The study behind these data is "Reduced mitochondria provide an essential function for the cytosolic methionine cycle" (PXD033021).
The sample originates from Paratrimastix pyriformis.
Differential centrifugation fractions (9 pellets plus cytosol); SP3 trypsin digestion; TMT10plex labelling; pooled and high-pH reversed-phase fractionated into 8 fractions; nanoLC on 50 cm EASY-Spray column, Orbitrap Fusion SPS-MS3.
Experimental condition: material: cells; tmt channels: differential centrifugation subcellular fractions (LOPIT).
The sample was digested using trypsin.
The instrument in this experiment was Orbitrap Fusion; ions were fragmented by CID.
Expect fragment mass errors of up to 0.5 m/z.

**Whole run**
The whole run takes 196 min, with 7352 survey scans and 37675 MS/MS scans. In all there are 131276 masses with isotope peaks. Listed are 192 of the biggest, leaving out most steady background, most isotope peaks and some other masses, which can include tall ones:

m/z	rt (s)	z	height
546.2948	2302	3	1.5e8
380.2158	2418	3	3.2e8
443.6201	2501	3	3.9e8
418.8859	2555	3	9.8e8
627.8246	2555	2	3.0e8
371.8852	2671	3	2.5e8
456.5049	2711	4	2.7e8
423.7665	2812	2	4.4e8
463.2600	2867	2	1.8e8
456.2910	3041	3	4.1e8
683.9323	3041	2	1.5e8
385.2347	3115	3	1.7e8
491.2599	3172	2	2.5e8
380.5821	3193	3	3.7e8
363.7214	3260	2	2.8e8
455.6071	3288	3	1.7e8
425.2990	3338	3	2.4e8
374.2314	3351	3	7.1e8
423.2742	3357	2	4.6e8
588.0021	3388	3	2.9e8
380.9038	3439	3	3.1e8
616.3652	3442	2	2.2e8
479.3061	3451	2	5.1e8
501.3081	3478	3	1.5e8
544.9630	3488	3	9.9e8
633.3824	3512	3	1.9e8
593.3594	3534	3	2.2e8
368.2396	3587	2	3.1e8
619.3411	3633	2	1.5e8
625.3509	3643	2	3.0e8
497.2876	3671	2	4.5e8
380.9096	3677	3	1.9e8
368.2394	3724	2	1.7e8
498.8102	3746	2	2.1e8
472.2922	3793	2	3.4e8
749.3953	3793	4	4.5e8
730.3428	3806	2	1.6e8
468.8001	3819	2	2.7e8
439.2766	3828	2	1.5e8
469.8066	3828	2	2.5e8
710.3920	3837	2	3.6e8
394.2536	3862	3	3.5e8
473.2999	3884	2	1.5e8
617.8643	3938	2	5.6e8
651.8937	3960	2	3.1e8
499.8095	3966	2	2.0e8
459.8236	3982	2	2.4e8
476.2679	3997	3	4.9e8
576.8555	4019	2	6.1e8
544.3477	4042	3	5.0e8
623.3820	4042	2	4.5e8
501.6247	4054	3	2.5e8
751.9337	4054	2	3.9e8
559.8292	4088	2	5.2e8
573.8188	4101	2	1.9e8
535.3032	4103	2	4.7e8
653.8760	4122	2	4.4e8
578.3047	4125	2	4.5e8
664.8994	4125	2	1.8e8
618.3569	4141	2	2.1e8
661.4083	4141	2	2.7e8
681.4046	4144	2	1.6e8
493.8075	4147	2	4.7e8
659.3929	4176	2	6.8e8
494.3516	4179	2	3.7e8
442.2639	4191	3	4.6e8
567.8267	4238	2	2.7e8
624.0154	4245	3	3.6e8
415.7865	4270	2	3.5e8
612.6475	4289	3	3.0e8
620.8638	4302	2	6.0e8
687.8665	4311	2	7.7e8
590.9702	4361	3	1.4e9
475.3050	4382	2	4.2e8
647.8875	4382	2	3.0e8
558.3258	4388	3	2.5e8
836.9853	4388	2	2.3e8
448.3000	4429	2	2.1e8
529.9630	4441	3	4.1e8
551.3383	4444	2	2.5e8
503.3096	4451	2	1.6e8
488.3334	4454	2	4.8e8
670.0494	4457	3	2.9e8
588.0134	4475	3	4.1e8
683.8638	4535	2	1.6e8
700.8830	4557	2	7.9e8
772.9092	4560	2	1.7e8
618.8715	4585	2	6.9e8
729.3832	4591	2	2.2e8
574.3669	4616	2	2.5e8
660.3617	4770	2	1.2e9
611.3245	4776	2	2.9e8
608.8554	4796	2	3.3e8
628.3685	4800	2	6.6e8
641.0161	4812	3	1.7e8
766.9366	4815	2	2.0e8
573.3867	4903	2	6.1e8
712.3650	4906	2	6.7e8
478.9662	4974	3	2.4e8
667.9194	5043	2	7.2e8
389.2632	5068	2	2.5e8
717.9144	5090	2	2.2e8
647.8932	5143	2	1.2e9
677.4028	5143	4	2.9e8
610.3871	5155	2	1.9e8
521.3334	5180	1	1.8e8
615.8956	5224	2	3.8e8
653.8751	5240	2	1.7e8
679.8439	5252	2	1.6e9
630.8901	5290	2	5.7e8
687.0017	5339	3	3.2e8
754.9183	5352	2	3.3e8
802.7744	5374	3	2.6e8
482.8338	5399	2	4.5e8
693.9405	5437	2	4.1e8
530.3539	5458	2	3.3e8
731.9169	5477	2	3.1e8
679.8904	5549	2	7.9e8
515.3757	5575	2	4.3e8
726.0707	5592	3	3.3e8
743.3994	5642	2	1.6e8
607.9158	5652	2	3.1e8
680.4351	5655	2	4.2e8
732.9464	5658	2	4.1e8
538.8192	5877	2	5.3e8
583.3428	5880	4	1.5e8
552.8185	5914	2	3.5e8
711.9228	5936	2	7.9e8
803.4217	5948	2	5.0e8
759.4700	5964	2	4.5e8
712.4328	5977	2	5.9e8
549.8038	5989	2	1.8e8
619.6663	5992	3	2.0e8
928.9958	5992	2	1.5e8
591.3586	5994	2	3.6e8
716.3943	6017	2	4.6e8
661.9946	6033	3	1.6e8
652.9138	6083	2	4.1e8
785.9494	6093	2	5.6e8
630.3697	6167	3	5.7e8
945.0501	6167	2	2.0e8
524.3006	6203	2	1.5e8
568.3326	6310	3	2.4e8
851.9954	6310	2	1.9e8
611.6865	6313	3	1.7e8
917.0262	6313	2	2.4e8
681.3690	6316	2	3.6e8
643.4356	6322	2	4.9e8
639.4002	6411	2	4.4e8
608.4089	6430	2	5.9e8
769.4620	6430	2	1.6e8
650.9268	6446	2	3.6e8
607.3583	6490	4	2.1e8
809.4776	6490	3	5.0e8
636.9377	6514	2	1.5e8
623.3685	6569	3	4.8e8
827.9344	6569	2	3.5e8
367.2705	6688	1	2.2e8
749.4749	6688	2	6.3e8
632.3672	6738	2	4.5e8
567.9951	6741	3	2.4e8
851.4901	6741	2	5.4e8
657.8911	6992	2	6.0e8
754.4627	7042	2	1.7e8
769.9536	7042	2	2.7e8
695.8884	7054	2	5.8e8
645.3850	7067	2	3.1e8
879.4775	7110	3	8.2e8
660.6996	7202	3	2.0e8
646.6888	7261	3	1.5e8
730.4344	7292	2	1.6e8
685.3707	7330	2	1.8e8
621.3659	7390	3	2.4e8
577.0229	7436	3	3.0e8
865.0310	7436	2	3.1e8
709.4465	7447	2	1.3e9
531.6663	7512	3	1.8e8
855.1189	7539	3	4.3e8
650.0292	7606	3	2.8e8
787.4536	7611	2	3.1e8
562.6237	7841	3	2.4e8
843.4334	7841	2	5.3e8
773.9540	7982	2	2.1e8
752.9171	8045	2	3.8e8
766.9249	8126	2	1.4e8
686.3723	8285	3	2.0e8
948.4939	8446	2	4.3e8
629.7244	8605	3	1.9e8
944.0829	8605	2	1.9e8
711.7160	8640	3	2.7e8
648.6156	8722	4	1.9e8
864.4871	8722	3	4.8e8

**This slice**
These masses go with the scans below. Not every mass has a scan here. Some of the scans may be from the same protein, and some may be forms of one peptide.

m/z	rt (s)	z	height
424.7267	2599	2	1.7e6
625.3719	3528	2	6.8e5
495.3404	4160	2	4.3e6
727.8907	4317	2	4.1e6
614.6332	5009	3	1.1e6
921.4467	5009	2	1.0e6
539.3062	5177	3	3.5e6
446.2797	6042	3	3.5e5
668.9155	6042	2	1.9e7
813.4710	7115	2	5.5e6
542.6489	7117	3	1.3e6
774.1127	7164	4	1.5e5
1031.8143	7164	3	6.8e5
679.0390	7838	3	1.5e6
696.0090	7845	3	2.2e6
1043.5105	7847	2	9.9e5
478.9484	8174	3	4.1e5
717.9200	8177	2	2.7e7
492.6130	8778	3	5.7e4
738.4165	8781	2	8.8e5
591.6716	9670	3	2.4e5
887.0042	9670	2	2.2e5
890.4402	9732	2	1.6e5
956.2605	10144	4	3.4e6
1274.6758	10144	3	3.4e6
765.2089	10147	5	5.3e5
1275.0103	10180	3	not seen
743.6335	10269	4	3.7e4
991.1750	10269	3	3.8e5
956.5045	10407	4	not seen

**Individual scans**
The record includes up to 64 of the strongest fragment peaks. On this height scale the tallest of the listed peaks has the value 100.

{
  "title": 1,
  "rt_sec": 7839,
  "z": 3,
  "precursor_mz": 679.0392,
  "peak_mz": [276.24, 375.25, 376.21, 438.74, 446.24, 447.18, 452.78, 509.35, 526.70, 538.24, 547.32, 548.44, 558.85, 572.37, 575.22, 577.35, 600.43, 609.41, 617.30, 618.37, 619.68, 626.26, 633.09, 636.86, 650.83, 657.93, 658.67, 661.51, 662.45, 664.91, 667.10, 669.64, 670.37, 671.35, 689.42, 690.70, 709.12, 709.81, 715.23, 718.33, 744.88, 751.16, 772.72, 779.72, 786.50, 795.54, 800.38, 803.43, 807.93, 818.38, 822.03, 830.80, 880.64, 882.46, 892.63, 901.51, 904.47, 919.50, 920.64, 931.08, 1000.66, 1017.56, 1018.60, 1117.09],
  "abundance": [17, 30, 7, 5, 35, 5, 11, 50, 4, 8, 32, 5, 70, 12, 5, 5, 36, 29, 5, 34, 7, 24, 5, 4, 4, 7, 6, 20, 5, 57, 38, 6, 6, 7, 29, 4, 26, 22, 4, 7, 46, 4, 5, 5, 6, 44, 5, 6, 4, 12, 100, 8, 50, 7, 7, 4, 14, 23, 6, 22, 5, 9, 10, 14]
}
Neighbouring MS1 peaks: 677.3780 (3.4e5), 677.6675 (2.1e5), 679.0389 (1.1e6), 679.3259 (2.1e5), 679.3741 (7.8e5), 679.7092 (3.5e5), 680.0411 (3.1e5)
Peaks accounted for:
276.24  y2 +TR
375.25  y3 +V
446.24  y4 +A
547.32  y5 +T
618.37  y6 +A
689.42  y7 +A
818.38  y8 +E
919.50  y9 +T
1018.60  y10 +V
661.51  b5
718.33  b6 +G
904.47  b7 +W
452.78  b7^2
1017.56  b8 +L
558.85  b9^2 +V
609.41  b10^2 +T
709.81  b12^2 +EA
744.88  b13^2 +A
795.54  b14^2 +T
830.80  b15^2 +A
880.64  b16^2 +V
931.08  b17^2 +T
671.35  y7-H2O
800.38  y8-H2O
901.51  y9-H2O
572.37  b4-H2O
600.43  b10-H2O^2
664.91  b11-H2O^2
786.50  b14-H2O^2
822.03  b15-H2O^2
509.35  b8^2 or y10^2
376.21  y3 isotope
447.18  y4 isotope
548.44  y5 isotope
662.45  b5 isotope
920.64  y9 isotope
Putative peptide: [+229.1629]-TATSAGWLVTEAATAVTR (prob. 0.99)
From: Narbonolide/10-deoxymethynolide synthase PikA1 (PAPYR_8948, A0ABQ8U9J5)

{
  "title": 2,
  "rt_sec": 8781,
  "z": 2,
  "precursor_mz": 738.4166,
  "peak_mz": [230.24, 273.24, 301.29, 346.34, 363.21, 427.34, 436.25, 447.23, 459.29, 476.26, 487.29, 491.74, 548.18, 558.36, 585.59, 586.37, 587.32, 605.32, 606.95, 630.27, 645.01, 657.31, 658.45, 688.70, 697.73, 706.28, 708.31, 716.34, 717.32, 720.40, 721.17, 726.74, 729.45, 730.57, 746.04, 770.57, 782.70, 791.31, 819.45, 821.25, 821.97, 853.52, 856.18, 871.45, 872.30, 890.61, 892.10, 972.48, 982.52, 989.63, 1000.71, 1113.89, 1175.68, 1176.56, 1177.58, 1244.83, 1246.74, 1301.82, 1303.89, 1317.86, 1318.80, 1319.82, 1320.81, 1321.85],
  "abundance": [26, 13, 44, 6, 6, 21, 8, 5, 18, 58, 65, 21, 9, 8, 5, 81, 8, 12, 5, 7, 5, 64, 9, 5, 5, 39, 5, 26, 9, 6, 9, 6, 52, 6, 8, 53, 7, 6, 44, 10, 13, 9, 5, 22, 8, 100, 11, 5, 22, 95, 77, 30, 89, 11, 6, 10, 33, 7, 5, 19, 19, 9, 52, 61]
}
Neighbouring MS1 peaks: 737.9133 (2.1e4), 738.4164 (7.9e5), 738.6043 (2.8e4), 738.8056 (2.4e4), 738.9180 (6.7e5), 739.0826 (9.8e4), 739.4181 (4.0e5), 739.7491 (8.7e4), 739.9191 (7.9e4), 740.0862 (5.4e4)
Peaks accounted for:
363.21  y3 +MGR
476.26  y4 +L
605.32  y5 +E
706.28  y6 +T
819.45  y7 +L
890.61  y8 +A
989.63  y9 +V
1175.68  y10 +W
301.29  b1 +[+229.1629]-A
487.29  b2 +W
586.37  b3 +V
657.31  b4 +A
770.57  b5 +L
871.45  b6 +T
1000.71  b7 +E
1113.89  b8 +L
1244.83  b9 +M
1301.82  b10 +G
346.34  y3-NH3
853.52  b6-H2O
982.52  b7-H2O
273.24  a1
558.36  a3
459.29  a2 or y4-NH3
729.45  precursor-H2O^2
658.45  b4 isotope
872.30  b6 isotope
1176.56  y10 isotope
Putative peptide: [+229.1629]-AWVALTELMGR (prob. 0.99)
From: Narbonolide/10-deoxymethynolide synthase PikA1 (PAPYR_8948, A0ABQ8U9J5)

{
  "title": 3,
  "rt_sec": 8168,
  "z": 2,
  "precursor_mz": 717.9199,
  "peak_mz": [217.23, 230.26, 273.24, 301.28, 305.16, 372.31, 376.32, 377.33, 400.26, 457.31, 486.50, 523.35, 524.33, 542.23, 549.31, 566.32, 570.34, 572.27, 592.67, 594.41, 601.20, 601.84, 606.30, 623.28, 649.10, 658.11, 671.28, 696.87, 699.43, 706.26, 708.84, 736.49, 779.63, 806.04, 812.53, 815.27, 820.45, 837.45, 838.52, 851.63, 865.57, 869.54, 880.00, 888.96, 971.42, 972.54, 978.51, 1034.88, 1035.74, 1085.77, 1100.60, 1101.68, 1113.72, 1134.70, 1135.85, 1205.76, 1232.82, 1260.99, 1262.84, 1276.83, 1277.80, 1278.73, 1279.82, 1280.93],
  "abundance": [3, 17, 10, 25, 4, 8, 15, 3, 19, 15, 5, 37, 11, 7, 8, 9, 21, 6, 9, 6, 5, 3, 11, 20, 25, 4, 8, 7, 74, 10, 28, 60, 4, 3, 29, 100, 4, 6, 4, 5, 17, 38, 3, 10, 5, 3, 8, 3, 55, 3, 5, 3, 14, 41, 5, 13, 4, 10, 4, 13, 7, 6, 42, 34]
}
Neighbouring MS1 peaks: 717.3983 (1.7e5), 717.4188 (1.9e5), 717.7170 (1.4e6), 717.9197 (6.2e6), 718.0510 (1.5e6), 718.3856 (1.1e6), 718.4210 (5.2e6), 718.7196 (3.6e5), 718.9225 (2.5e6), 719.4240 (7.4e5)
Peaks accounted for:
566.32  y4
623.28  y5 +G
736.49  y6 +L
865.57  y7 +E
978.51  y8 +L
1035.74  y9 +G
1134.70  y10 +V
301.28  b1 +[+229.1629]-A
400.26  b2 +V
457.31  b3 +G
570.34  b4 +L
699.43  b5 +E
812.53  b6 +L
869.54  b7 +G
1113.72  b9 +PF
305.16  y2-NH3
549.31  y4-NH3
606.30  y5-NH3
851.63  b7-H2O
273.24  a1
372.31  a2
1085.77  a9
1232.82  a10
708.84  precursor-H2O^2
1135.85  y10 isotope
Putative peptide: [+229.1629]-AVGLELGPFFR (prob. 0.99)
From: Narbonolide/10-deoxymethynolide synthase PikA1 (PAPYR_8948, A0ABQ8U9J5)

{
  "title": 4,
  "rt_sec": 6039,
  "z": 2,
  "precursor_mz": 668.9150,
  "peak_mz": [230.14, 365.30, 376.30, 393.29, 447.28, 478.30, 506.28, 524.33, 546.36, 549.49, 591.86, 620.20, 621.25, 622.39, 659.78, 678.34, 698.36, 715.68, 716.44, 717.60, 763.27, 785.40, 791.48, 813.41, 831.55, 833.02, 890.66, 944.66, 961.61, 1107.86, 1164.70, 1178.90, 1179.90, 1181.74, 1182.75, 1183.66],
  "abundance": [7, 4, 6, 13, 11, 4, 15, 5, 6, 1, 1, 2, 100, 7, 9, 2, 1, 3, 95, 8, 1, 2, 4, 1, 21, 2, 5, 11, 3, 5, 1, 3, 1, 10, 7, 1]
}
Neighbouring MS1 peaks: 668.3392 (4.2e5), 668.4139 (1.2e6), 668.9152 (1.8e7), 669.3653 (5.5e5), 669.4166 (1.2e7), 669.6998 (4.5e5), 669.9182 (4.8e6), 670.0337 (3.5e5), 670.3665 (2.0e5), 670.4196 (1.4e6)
Peaks accounted for:
376.30  y1 +K[+229.1629]
447.28  y2 +A
546.36  y3 +V
716.44  y5 +GL
831.55  y6 +N[+0.9840]
944.66  y7 +L
393.29  b1 +[+229.1629]-Y
506.28  b2 +L
621.25  b3 +N[+0.9840]
678.34  b4 +G
791.48  b5 +L
890.66  b6 +V
961.61  b7 +A
365.30  a1
478.30  a2
659.78  precursor-H2O^2
622.39  b3 isotope
717.60  y5 isotope
Putative peptide: [+229.1629]-YLN[+0.9840]GLVAK[+229.1629] (prob. 0.99)
From: Narbonolide/10-deoxymethynolide synthase PikA1 (PAPYR_8948, A0ABQ8U9J5)

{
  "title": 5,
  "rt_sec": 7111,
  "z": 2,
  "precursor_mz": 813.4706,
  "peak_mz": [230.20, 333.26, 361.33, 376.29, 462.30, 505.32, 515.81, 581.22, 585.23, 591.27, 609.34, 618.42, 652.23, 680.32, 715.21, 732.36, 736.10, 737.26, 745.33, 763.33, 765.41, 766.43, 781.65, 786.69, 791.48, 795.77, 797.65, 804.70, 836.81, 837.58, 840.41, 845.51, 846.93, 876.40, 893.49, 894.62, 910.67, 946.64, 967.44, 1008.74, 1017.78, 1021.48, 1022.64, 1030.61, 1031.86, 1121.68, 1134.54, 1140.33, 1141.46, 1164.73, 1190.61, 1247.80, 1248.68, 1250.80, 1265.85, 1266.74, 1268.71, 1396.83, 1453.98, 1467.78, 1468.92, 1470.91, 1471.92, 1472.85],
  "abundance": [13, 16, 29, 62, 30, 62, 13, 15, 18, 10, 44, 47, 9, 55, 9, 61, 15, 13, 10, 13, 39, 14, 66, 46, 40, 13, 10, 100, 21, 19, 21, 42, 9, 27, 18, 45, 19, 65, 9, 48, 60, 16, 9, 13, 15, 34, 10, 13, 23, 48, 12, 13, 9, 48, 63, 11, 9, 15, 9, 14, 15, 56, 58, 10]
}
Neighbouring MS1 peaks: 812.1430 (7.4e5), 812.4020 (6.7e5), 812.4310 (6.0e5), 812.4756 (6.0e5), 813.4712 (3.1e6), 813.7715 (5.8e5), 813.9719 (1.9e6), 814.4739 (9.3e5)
Peaks accounted for:
376.29  y1 +K[+229.1629]
505.32  y2 +E
618.42  y3 +I
732.36  y4 +N
845.51  y5 +L
946.64  y6 +T
1017.78  y7 +A
1164.73  y8 +F
1265.85  y9 +T
361.33  b1 +[+229.1629]-M
462.30  b2 +T
609.34  b3 +F
680.32  b4 +A
781.65  b5 +T
894.62  b6 +L
1008.74  b7 +N
1121.68  b8 +I
1250.80  b9 +E
1247.80  y9-H2O
591.27  b3-H2O
763.33  b5-H2O
876.40  b6-H2O
333.26  a1
581.22  a3
804.70  precursor-H2O^2
1248.68  y9-H2O isotope
1266.74  y9 isotope
Putative peptide: [+229.1629]-MTFATLNIEK[+229.1629] (prob. 0.99)
From: Narbonolide/10-deoxymethynolide synthase PikA1 (PAPYR_8948, A0ABQ8U9J5)

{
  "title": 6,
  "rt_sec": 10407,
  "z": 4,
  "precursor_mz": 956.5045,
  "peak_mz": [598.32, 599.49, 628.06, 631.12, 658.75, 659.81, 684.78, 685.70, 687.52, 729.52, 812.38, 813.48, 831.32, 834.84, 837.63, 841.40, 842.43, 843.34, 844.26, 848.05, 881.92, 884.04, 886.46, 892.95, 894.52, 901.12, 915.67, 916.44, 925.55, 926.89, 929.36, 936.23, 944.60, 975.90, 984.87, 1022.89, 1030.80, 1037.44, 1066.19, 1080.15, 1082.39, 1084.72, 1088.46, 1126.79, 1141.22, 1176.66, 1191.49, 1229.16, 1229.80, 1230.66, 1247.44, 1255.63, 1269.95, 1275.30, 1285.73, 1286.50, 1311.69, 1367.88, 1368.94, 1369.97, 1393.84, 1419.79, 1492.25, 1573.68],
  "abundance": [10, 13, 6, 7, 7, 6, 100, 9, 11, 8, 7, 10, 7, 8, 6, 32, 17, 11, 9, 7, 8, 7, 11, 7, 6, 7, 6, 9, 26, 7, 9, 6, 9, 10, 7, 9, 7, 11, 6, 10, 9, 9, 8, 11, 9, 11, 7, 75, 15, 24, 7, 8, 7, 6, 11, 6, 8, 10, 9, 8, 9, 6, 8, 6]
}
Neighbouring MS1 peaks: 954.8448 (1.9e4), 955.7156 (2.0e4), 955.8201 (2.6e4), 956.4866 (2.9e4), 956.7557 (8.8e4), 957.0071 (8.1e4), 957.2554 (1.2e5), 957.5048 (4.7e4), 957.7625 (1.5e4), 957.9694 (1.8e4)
Peaks accounted for:
598.32  y5
1037.44  y10
599.49  y11^2 +C[+57.0215]
929.36  y18^2
841.40  b7
1255.63  b11
684.78  b12^2 +I
1393.84  b25^2
813.48  a7
842.43  b7 isotope
Putative peptide: [+229.1629]-TSPAAALPTSQ[+0.9840]IPSLDWYPGSLAAC[+57.0215]PAALSPLVNR (prob. 0.30); else [+229.1629]-TSPAAALPTSQIPSLDWYPGSLAAC[+57.0215]PAALSPLVN[+0.9840]R (prob. 0.05)
The peaks do not settle the modification site.
From: Narbonolide/10-deoxymethynolide synthase PikA1 (PAPYR_8948, A0ABQ8U9J5), if the peptide is right

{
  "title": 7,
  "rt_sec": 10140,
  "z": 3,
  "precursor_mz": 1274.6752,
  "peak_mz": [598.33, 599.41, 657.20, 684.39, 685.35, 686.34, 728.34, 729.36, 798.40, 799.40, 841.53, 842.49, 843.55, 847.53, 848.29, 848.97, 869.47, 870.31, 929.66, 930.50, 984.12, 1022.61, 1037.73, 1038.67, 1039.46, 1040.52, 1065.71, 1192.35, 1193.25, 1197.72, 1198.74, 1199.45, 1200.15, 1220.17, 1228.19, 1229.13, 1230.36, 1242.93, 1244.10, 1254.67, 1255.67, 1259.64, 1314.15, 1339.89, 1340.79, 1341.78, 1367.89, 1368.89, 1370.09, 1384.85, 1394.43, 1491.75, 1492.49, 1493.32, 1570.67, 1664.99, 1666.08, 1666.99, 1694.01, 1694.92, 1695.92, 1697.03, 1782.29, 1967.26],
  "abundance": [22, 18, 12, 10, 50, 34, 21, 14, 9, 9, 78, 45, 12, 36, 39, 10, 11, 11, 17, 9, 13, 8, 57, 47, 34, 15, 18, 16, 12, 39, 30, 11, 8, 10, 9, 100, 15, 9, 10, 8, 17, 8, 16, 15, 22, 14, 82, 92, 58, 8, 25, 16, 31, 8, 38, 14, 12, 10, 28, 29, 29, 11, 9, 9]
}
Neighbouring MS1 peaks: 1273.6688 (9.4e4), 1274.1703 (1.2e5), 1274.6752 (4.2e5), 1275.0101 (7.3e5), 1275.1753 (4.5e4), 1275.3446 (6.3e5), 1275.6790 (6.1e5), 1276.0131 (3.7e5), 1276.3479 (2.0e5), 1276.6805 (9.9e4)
Peaks accounted for:
598.33  y5
685.35  y6 +S
798.40  y7 +L
869.47  y8 +A
1037.73  y10 +PA
1197.72  y11 +C[+57.0215]
1694.01  y17
847.53  y17^2
1228.19  y23^2
1491.75  y28^2
728.34  b6
841.53  b7 +L
1254.67  b11
1367.89  b12 +I
1664.99  b15 +PSL
1339.89  y13 or y25-H2O^2
842.49  b7 isotope
1038.67  y10 isotope
1198.74  y11 isotope
1666.08  b15 isotope
1694.92  y17 isotope
Putative peptide: [+229.1629]-TSPAAALPTSQIPSLDWYPGSLAAC[+57.0215]PAALSPLVNR (prob. 0.90)
From: Narbonolide/10-deoxymethynolide synthase PikA1 (PAPYR_8948, A0ABQ8U9J5)

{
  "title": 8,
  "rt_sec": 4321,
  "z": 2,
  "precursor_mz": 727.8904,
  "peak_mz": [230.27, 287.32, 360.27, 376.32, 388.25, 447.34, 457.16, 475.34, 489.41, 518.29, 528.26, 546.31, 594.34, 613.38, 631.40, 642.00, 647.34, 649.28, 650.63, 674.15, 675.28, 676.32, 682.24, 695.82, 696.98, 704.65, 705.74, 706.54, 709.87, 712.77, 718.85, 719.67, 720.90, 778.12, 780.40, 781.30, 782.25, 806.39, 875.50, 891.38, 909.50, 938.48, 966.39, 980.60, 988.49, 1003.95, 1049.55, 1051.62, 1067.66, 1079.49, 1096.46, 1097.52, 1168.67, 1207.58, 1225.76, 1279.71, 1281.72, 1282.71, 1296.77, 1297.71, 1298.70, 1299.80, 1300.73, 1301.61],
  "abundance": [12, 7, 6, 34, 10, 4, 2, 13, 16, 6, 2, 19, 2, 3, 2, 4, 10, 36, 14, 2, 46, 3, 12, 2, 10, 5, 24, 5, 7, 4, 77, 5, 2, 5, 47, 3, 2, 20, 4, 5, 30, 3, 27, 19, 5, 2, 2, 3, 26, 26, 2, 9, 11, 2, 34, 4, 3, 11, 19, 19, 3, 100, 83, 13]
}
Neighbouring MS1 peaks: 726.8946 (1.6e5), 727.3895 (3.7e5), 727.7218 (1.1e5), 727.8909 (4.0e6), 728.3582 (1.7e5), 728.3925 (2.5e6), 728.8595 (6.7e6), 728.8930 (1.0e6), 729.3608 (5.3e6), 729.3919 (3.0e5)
Peaks accounted for:
376.32  y1 +K[+229.1629]
489.41  y2 +L
649.28  y3 +C[+57.0215]
780.40  y4 +M
909.50  y5 +E
980.60  y6 +A
1067.66  y7 +S
1168.67  y8 +T
287.32  b1 +[+229.1629]-G
388.25  b2 +T
475.34  b3 +S
546.31  b4 +A
675.28  b5 +E
806.39  b6 +M
966.39  b7 +C[+57.0215]
1079.49  b8 +L
631.40  y3-H2O
891.38  y5-H2O
1049.55  y7-H2O
528.26  b4-H2O
360.27  a2
447.34  a3
518.29  a4
647.34  a5
938.48  a7
718.85  precursor-H2O^2
676.32  b5 isotope
781.30  y4 isotope
Putative peptide: [+229.1629]-GTSAEMC[+57.0215]LK[+229.1629] (prob. 0.99)
From: Narbonolide/10-deoxymethynolide synthase PikA1 (PAPYR_8948, A0ABQ8U9J5)

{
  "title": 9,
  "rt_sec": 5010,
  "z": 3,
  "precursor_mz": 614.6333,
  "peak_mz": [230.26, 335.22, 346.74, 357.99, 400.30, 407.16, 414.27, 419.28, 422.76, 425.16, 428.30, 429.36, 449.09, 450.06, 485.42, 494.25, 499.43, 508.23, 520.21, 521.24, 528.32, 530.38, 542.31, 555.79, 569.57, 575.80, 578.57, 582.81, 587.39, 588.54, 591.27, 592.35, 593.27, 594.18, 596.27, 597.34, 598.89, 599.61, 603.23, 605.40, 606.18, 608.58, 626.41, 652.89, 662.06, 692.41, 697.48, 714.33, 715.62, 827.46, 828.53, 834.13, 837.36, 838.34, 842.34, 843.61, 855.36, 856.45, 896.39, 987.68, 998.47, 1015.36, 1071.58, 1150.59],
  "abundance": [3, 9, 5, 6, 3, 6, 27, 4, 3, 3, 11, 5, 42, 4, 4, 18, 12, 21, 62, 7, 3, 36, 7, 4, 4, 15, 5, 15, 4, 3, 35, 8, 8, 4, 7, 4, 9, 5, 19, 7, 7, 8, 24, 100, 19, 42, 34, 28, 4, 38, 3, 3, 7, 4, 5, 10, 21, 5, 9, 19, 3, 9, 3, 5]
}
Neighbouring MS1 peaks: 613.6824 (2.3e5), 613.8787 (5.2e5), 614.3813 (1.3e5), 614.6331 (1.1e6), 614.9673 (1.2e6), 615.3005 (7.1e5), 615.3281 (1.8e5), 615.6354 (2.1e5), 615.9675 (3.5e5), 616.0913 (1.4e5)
Peaks accounted for:
335.22  y2 +C[+57.0215]R
449.09  y3 +N
520.21  y4 +A
591.27  y5 +A
692.41  y6 +T
346.74  y6^2
855.36  y7 +Y
428.30  y7^2
1015.36  y8 +C[+57.0215]
508.23  y8^2
542.31  b3 +[+229.1629]-QAL
714.33  b5 +GD
827.46  b6 +I
414.27  b6^2
494.25  b7^2 +C[+57.0215]
1150.59  b8 +Y
575.80  b8^2
626.41  b9^2 +T
662.06  b10^2 +A
697.48  b11^2 +A
837.36  y7-H2O
499.43  y8-H2O^2
652.89  b10-H2O^2
608.58  precursor-H2O^3
450.06  y3 isotope
521.24  y4 isotope
592.35  y5 isotope
828.53  b6 isotope
856.45  y7 isotope
Putative peptide: [+229.1629]-QALGDIC[+57.0215]YTAANC[+57.0215]R (prob. 0.99)
From: Narbonolide/10-deoxymethynolide synthase PikA1 (PAPYR_8948, A0ABQ8U9J5)

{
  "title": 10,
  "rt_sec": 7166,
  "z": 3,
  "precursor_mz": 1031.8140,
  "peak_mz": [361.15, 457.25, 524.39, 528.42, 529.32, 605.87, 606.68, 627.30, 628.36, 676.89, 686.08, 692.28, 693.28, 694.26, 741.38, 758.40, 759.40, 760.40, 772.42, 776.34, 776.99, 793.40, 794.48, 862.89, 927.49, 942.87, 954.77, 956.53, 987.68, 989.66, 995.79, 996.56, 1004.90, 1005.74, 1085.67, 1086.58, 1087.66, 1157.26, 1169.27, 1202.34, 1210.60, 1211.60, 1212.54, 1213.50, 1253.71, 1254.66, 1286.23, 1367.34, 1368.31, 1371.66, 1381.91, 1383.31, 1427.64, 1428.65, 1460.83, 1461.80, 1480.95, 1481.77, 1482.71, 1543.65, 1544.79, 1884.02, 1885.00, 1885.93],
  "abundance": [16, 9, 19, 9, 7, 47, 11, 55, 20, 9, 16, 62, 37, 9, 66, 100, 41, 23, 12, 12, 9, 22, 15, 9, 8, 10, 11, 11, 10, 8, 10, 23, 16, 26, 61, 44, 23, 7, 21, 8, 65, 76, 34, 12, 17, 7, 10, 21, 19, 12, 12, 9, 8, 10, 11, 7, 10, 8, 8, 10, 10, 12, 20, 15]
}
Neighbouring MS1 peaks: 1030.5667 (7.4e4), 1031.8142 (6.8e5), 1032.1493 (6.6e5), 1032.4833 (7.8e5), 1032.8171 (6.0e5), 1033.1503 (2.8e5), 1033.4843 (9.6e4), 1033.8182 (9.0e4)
Peaks accounted for:
361.15  y2 +WR
524.39  y3 +Y
692.28  y5 +PA
793.40  y6 +T
1210.60  y9 +PC[+57.0215]C[+57.0215]
605.87  y9^2
686.08  y10^2 +C[+57.0215]
1427.64  y11 +G
1004.90  y17^2
457.25  b3 +[+229.1629]-GAV
528.42  b4 +A
627.30  b5 +V
758.40  b6 +M
1085.67  b9 +PTE
1253.71  b11 +PA
1381.91  b12 +Q
1480.95  b13 +V
741.38  b13^2
862.89  b16^2 +ADG
1884.02  b17 +C[+57.0215]
942.87  b17^2
1367.34  b24^2
776.34  b14^2 or y6-NH3
956.53  b8 or y16^2
628.36  b5 isotope
759.40  b6 isotope
1086.58  b9 isotope
1254.66  b11 isotope
1481.77  b13 isotope
Putative peptide: [+229.1629]-GAVAVMPTEPAQVADGC[+57.0215]PC[+57.0215]C[+57.0215]TPAYWR (prob. 0.99)
From: Narbonolide/10-deoxymethynolide synthase PikA1 (PAPYR_8948, A0ABQ8U9J5)

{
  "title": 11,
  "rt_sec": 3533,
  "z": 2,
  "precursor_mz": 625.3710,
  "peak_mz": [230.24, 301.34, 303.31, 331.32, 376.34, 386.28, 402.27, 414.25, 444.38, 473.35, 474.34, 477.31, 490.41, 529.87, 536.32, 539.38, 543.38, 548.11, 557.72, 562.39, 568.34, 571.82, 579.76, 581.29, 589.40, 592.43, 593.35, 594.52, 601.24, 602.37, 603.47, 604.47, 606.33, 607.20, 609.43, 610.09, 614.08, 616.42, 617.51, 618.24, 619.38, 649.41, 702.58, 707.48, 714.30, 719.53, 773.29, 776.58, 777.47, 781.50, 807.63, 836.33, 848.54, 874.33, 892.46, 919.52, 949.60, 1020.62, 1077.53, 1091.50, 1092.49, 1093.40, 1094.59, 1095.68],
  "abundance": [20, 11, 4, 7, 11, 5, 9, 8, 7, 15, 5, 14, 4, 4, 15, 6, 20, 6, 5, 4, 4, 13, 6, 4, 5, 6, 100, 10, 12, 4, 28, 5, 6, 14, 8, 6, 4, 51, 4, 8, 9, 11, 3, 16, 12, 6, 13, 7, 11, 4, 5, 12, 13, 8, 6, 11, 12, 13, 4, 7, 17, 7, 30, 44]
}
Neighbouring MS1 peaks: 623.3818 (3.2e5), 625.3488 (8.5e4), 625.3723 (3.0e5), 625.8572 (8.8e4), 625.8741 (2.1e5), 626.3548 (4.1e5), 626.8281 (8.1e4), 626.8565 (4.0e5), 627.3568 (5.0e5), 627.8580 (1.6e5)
Peaks accounted for:
376.34  y1 +K[+229.1629]
536.32  y2 +C[+57.0215]
649.41  y3 +L
777.47  y4 +Q
848.54  y5 +A
919.52  y6 +A
331.32  b1 +[+229.1629]-T
402.27  b2 +A
473.35  b3 +A
601.24  b4 +Q
714.30  b5 +L
874.33  b6 +C[+57.0215]
303.31  a1
616.42  precursor-H2O^2
474.34  b3 isotope
602.37  b4 isotope
Putative peptide: [+229.1629]-TAAQLC[+57.0215]K[+229.1629] (prob. 0.99)
From: Narbonolide/10-deoxymethynolide synthase PikA1 (PAPYR_8948, A0ABQ8U9J5)

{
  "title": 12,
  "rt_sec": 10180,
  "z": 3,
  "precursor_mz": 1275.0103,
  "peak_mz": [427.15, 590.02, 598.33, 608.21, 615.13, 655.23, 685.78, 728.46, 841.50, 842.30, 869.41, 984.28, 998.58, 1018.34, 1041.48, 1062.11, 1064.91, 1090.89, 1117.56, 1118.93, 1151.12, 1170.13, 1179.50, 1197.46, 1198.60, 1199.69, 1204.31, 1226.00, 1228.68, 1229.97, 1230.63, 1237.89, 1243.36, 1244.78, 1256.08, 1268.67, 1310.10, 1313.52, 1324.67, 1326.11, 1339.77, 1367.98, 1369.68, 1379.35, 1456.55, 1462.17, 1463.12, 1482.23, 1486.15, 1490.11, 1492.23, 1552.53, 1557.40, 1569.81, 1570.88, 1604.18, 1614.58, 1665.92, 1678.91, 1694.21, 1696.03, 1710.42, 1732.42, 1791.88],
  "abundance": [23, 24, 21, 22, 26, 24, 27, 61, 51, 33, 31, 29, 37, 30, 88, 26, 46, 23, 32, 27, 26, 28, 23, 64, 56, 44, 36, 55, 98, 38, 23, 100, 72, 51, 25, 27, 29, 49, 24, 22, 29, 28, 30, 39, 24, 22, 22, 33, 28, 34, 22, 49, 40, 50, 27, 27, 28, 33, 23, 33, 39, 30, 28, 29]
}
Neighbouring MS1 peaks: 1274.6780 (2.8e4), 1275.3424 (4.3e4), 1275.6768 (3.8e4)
Peaks accounted for:
598.33  y5
869.41  y8 +ALS
1197.46  y11 +C[+57.0215]PA
1268.67  y12 +A
1339.77  y13 +A
728.46  b6
841.50  b7 +L
1367.98  b12
1064.91  b18^2
1313.52  b24^2
1569.81  b29^2
1179.50  y22^2 or y11-H2O
1198.60  y11 isotope
Putative peptide: [+229.1629]-TSPAAALPTSQIPSLDWYPGSLAAC[+57.0215]PAALSPLVNR as its M+1 isotope (prob. 0.90)
From: Narbonolide/10-deoxymethynolide synthase PikA1 (PAPYR_8948, A0ABQ8U9J5)

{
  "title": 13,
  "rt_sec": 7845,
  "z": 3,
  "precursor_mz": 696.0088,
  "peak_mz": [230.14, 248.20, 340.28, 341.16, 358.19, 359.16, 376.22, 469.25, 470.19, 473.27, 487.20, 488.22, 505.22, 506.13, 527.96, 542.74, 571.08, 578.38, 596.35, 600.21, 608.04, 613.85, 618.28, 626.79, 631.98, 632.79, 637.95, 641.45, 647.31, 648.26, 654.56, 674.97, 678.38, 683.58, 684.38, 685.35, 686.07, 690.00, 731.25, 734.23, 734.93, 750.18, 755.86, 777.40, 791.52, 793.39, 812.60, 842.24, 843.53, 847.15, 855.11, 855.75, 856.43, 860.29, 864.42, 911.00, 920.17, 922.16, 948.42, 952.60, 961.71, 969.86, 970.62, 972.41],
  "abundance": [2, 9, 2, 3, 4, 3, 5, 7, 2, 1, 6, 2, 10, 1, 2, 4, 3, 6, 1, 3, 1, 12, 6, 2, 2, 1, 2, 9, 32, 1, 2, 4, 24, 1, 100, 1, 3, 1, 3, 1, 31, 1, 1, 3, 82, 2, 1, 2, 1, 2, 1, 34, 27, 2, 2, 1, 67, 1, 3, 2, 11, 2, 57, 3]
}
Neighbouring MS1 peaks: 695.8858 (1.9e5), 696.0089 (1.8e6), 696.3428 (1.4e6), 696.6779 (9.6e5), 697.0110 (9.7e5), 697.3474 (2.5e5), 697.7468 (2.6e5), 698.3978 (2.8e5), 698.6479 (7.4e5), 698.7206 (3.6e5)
Peaks accounted for:
248.20  y2 +TQ
376.22  y3 +Q
505.22  y4 +E
618.28  y5 +L
731.25  y6 +L
542.74  b7^2
578.38  b8^2 +A
613.85  b9^2 +A
678.38  b10^2 +E
734.93  b11^2 +L
791.52  b12^2 +L
855.75  b13^2 +E
920.17  b14^2 +Q
970.62  b15^2 +T
358.19  y3-H2O
487.20  y4-H2O
600.21  y5-H2O
961.71  b15-H2O^2
488.22  y4-H2O isotope
506.13  y4 isotope
Putative peptide: [+229.1629]-DVMWGEHAAELLEQTQ (prob. 0.99)
From: Narbonolide/10-deoxymethynolide synthase PikA1 (PAPYR_8948, A0ABQ8U9J5)

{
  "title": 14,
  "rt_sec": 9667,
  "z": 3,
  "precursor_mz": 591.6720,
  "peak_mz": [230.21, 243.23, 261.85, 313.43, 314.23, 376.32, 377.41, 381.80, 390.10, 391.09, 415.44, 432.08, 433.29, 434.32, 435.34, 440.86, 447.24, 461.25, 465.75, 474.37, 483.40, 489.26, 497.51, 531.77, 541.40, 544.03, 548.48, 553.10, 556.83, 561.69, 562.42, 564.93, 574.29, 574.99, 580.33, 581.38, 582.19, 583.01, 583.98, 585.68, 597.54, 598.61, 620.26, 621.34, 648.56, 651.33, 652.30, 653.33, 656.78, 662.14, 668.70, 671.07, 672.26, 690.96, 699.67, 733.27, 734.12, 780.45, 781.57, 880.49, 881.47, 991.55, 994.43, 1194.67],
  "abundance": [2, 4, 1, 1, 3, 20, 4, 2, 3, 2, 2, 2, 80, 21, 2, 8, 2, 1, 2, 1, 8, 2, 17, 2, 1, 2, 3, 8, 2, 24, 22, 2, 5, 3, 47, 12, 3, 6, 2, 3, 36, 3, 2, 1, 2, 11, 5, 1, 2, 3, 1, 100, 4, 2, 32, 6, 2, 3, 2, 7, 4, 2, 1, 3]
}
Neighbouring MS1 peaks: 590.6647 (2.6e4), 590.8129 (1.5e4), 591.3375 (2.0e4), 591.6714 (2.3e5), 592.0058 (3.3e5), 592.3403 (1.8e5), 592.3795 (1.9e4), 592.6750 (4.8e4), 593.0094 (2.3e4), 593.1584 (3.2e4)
Peaks accounted for:
376.32  y1 +K[+229.1629]
433.29  y2 +G
580.33  y3 +F
651.33  y4 +A
780.45  y5 +E
733.27  b4
880.49  b5 +F
440.86  b5^2
497.51  b6^2 +L
561.69  b7^2 +E
597.54  b8^2 +A
671.07  b9^2 +F
699.67  b10^2 +G
553.10  b7-H2O^2
585.68  precursor-H2O^3
377.41  y1 isotope
434.32  y2 isotope
581.38  y3 isotope
652.30  y4 isotope
734.12  b4 isotope
781.57  y5 isotope
881.47  b5 isotope
Putative peptide: [+229.1629]-EW[+3.9949]ALFLEAFGK[+229.1629] (prob. 0.85)
From: Narbonolide/10-deoxymethynolide synthase PikA1 (PAPYR_8948, A0ABQ8U9J5)

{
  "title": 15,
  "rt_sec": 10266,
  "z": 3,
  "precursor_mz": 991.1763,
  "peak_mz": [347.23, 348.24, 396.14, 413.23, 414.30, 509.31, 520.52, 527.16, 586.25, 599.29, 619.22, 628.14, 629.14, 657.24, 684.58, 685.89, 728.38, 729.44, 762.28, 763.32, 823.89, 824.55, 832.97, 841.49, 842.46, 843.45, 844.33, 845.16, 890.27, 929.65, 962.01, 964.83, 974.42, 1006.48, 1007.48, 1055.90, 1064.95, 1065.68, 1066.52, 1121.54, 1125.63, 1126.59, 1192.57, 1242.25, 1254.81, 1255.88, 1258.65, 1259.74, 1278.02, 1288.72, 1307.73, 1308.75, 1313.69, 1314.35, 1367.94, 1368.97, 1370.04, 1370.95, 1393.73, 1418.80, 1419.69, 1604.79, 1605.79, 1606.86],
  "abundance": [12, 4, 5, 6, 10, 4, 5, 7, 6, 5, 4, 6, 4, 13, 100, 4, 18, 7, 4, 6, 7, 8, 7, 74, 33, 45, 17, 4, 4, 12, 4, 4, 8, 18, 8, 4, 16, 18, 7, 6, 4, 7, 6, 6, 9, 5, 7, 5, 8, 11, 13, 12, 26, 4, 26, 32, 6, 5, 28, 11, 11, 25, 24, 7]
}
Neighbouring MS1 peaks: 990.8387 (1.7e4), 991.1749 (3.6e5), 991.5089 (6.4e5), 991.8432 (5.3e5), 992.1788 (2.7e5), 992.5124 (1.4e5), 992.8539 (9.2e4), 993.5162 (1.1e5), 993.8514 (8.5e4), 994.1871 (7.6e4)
Against scan 7, the neutral mass is about 850.50 Da lighter. Recurring here: scan 7's b7, b11 and b12. Shifted by that mass: that scan's y11 to 347.23 (y3 here), y17 to 843.45 (y9 here).
Peaks accounted for:
347.23  y3 +C[+57.0215]PA
843.45  y9
1006.48  y10 +Y
1192.57  y11 +W
1307.73  y12 +D
1604.79  y15 +PSL
586.25  b4
657.24  b5 +A
841.49  b7 +AL
1126.59  b10 +PTS
1254.81  b11 +Q
1367.94  b12 +I
684.58  b12^2
832.97  b15^2 +PSL
1064.95  b18^2 +DWY
1242.25  b22^2
1278.02  b23^2 +A
1313.69  b24^2 +A
728.38  b6 or y8-H2O
842.46  b7 isotope
844.33  y9 isotope
1007.48  y10 isotope
1255.88  b11 isotope
1308.75  y12 isotope
1605.79  y15 isotope
Putative peptide: [+229.1629]-TSPAAALPTSQIPSLDWYPGSLAAC[+57.0215]PA (prob. 0.90)
From: Narbonolide/10-deoxymethynolide synthase PikA1 (PAPYR_8948, A0ABQ8U9J5)

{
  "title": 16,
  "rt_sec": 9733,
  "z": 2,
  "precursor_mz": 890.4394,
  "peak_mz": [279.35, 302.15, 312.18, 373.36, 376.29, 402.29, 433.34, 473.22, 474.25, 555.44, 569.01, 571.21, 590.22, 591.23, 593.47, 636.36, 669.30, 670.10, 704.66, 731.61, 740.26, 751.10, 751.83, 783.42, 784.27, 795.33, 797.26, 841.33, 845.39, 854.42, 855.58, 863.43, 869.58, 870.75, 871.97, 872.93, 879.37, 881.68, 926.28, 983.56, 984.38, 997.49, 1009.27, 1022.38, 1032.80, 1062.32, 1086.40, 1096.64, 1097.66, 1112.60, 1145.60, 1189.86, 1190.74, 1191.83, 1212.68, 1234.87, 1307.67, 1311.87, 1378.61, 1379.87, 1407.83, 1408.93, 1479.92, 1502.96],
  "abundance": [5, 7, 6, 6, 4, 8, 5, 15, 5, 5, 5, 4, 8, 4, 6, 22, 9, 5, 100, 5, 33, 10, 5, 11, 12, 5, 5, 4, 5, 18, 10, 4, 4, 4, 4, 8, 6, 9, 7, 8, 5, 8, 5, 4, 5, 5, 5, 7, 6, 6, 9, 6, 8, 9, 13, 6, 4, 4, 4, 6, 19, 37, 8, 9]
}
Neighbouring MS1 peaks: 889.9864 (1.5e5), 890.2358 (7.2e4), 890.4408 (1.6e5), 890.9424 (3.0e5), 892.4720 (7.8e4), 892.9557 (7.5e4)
Peaks accounted for:
402.29  y3 +NLR
473.22  y4 +A
636.36  y5 +Y
783.42  y6 +F
854.42  y7 +A
983.56  y8 +E
1096.64  y9 +L
1407.83  y12 +PVD
704.66  y12^2
740.26  y13^2 +A
302.15  b2 +DW
797.26  b7
997.49  b9 +EA
1307.67  b11 +FY
1378.61  b12 +A
881.68  precursor-H2O^2
474.25  y4 isotope
855.58  y7 isotope
984.38  y8 isotope
1097.66  y9 isotope
Putative peptide: DWAPVDLEAFYANLR (prob. 0.99)
From: Narbonolide/10-deoxymethynolide synthase PikA1 (PAPYR_8948, A0ABQ8U9J5)

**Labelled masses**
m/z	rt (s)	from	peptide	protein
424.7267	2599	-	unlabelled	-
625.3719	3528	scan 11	[+229.1629]-TAAQLC[+57.0215]K[+229.1629]	Narbonolide/10-deoxymethynolide synthase PikA1 (A0ABQ8U9J5)
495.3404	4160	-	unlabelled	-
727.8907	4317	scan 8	[+229.1629]-GTSAEMC[+57.0215]LK[+229.1629]	Narbonolide/10-deoxymethynolide synthase PikA1 (A0ABQ8U9J5)
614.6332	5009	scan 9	[+229.1629]-QALGDIC[+57.0215]YTAANC[+57.0215]R	Narbonolide/10-deoxymethynolide synthase PikA1 (A0ABQ8U9J5)
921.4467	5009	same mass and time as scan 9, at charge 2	[+229.1629]-QALGDIC[+57.0215]YTAANC[+57.0215]R	Narbonolide/10-deoxymethynolide synthase PikA1 (A0ABQ8U9J5)
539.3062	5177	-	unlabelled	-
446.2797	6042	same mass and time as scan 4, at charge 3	[+229.1629]-YLN[+0.9840]GLVAK[+229.1629]	Narbonolide/10-deoxymethynolide synthase PikA1 (A0ABQ8U9J5)
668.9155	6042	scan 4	[+229.1629]-YLN[+0.9840]GLVAK[+229.1629]	Narbonolide/10-deoxymethynolide synthase PikA1 (A0ABQ8U9J5)
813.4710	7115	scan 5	[+229.1629]-MTFATLNIEK[+229.1629]	Narbonolide/10-deoxymethynolide synthase PikA1 (A0ABQ8U9J5)
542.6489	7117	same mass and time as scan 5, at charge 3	[+229.1629]-MTFATLNIEK[+229.1629]	Narbonolide/10-deoxymethynolide synthase PikA1 (A0ABQ8U9J5)
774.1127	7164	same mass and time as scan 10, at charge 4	[+229.1629]-GAVAVMPTEPAQVADGC[+57.0215]PC[+57.0215]C[+57.0215]TPAYWR	Narbonolide/10-deoxymethynolide synthase PikA1 (A0ABQ8U9J5)
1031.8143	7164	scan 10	[+229.1629]-GAVAVMPTEPAQVADGC[+57.0215]PC[+57.0215]C[+57.0215]TPAYWR	Narbonolide/10-deoxymethynolide synthase PikA1 (A0ABQ8U9J5)
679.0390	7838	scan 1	[+229.1629]-TATSAGWLVTEAATAVTR	Narbonolide/10-deoxymethynolide synthase PikA1 (A0ABQ8U9J5)
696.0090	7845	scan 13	[+229.1629]-DVMWGEHAAELLEQTQ	Narbonolide/10-deoxymethynolide synthase PikA1 (A0ABQ8U9J5)
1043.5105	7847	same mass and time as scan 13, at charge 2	[+229.1629]-DVMWGEHAAELLEQTQ	Narbonolide/10-deoxymethynolide synthase PikA1 (A0ABQ8U9J5)
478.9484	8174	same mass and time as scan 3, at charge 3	[+229.1629]-AVGLELGPFFR	Narbonolide/10-deoxymethynolide synthase PikA1 (A0ABQ8U9J5)
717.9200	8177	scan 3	[+229.1629]-AVGLELGPFFR	Narbonolide/10-deoxymethynolide synthase PikA1 (A0ABQ8U9J5)
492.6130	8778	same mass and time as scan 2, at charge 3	[+229.1629]-AWVALTELMGR	Narbonolide/10-deoxymethynolide synthase PikA1 (A0ABQ8U9J5)
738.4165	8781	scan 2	[+229.1629]-AWVALTELMGR	Narbonolide/10-deoxymethynolide synthase PikA1 (A0ABQ8U9J5)
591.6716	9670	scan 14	[+229.1629]-EW[+3.9949]ALFLEAFGK[+229.1629]	Narbonolide/10-deoxymethynolide synthase PikA1 (A0ABQ8U9J5)
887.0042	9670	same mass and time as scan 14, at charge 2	[+229.1629]-EW[+3.9949]ALFLEAFGK[+229.1629]	Narbonolide/10-deoxymethynolide synthase PikA1 (A0ABQ8U9J5)
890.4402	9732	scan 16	DWAPVDLEAFYANLR	Narbonolide/10-deoxymethynolide synthase PikA1 (A0ABQ8U9J5)
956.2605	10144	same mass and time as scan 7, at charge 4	[+229.1629]-TSPAAALPTSQIPSLDWYPGSLAAC[+57.0215]PAALSPLVNR	Narbonolide/10-deoxymethynolide synthase PikA1 (A0ABQ8U9J5)
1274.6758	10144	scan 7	[+229.1629]-TSPAAALPTSQIPSLDWYPGSLAAC[+57.0215]PAALSPLVNR	Narbonolide/10-deoxymethynolide synthase PikA1 (A0ABQ8U9J5)
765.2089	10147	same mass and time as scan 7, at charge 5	[+229.1629]-TSPAAALPTSQIPSLDWYPGSLAAC[+57.0215]PAALSPLVNR	Narbonolide/10-deoxymethynolide synthase PikA1 (A0ABQ8U9J5)
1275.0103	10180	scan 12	[+229.1629]-TSPAAALPTSQIPSLDWYPGSLAAC[+57.0215]PAALSPLVNR as its M+1 isotope	Narbonolide/10-deoxymethynolide synthase PikA1 (A0ABQ8U9J5)
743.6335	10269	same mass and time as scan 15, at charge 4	[+229.1629]-TSPAAALPTSQIPSLDWYPGSLAAC[+57.0215]PA	Narbonolide/10-deoxymethynolide synthase PikA1 (A0ABQ8U9J5)
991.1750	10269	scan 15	[+229.1629]-TSPAAALPTSQIPSLDWYPGSLAAC[+57.0215]PA	Narbonolide/10-deoxymethynolide synthase PikA1 (A0ABQ8U9J5)
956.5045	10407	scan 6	[+229.1629]-TSPAAALPTSQ[+0.9840]IPSLDWYPGSLAAC[+57.0215]PAALSPLVNR (only a guess)	Narbonolide/10-deoxymethynolide synthase PikA1 (A0ABQ8U9J5), if the peptide is right

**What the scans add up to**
- Scans 1, 2, 3, 4, 5, 7, 8, 9, 10, 11, 12, 13, 14, 15 and 16: 14 peptides of Narbonolide/10-deoxymethynolide synthase PikA1 (PAPYR_8948, A0ABQ8U9J5). These scans cover residues 3305-3318, 3332-3340, 3406-3421, 3599-3624, 3690-3700, 3905-3930, 4100-4134, 4140-4150, 4159-4165, 4192-4209, 4276-4283 and 4354-4363 of its 17079 residues. Scan 6 may belong here too.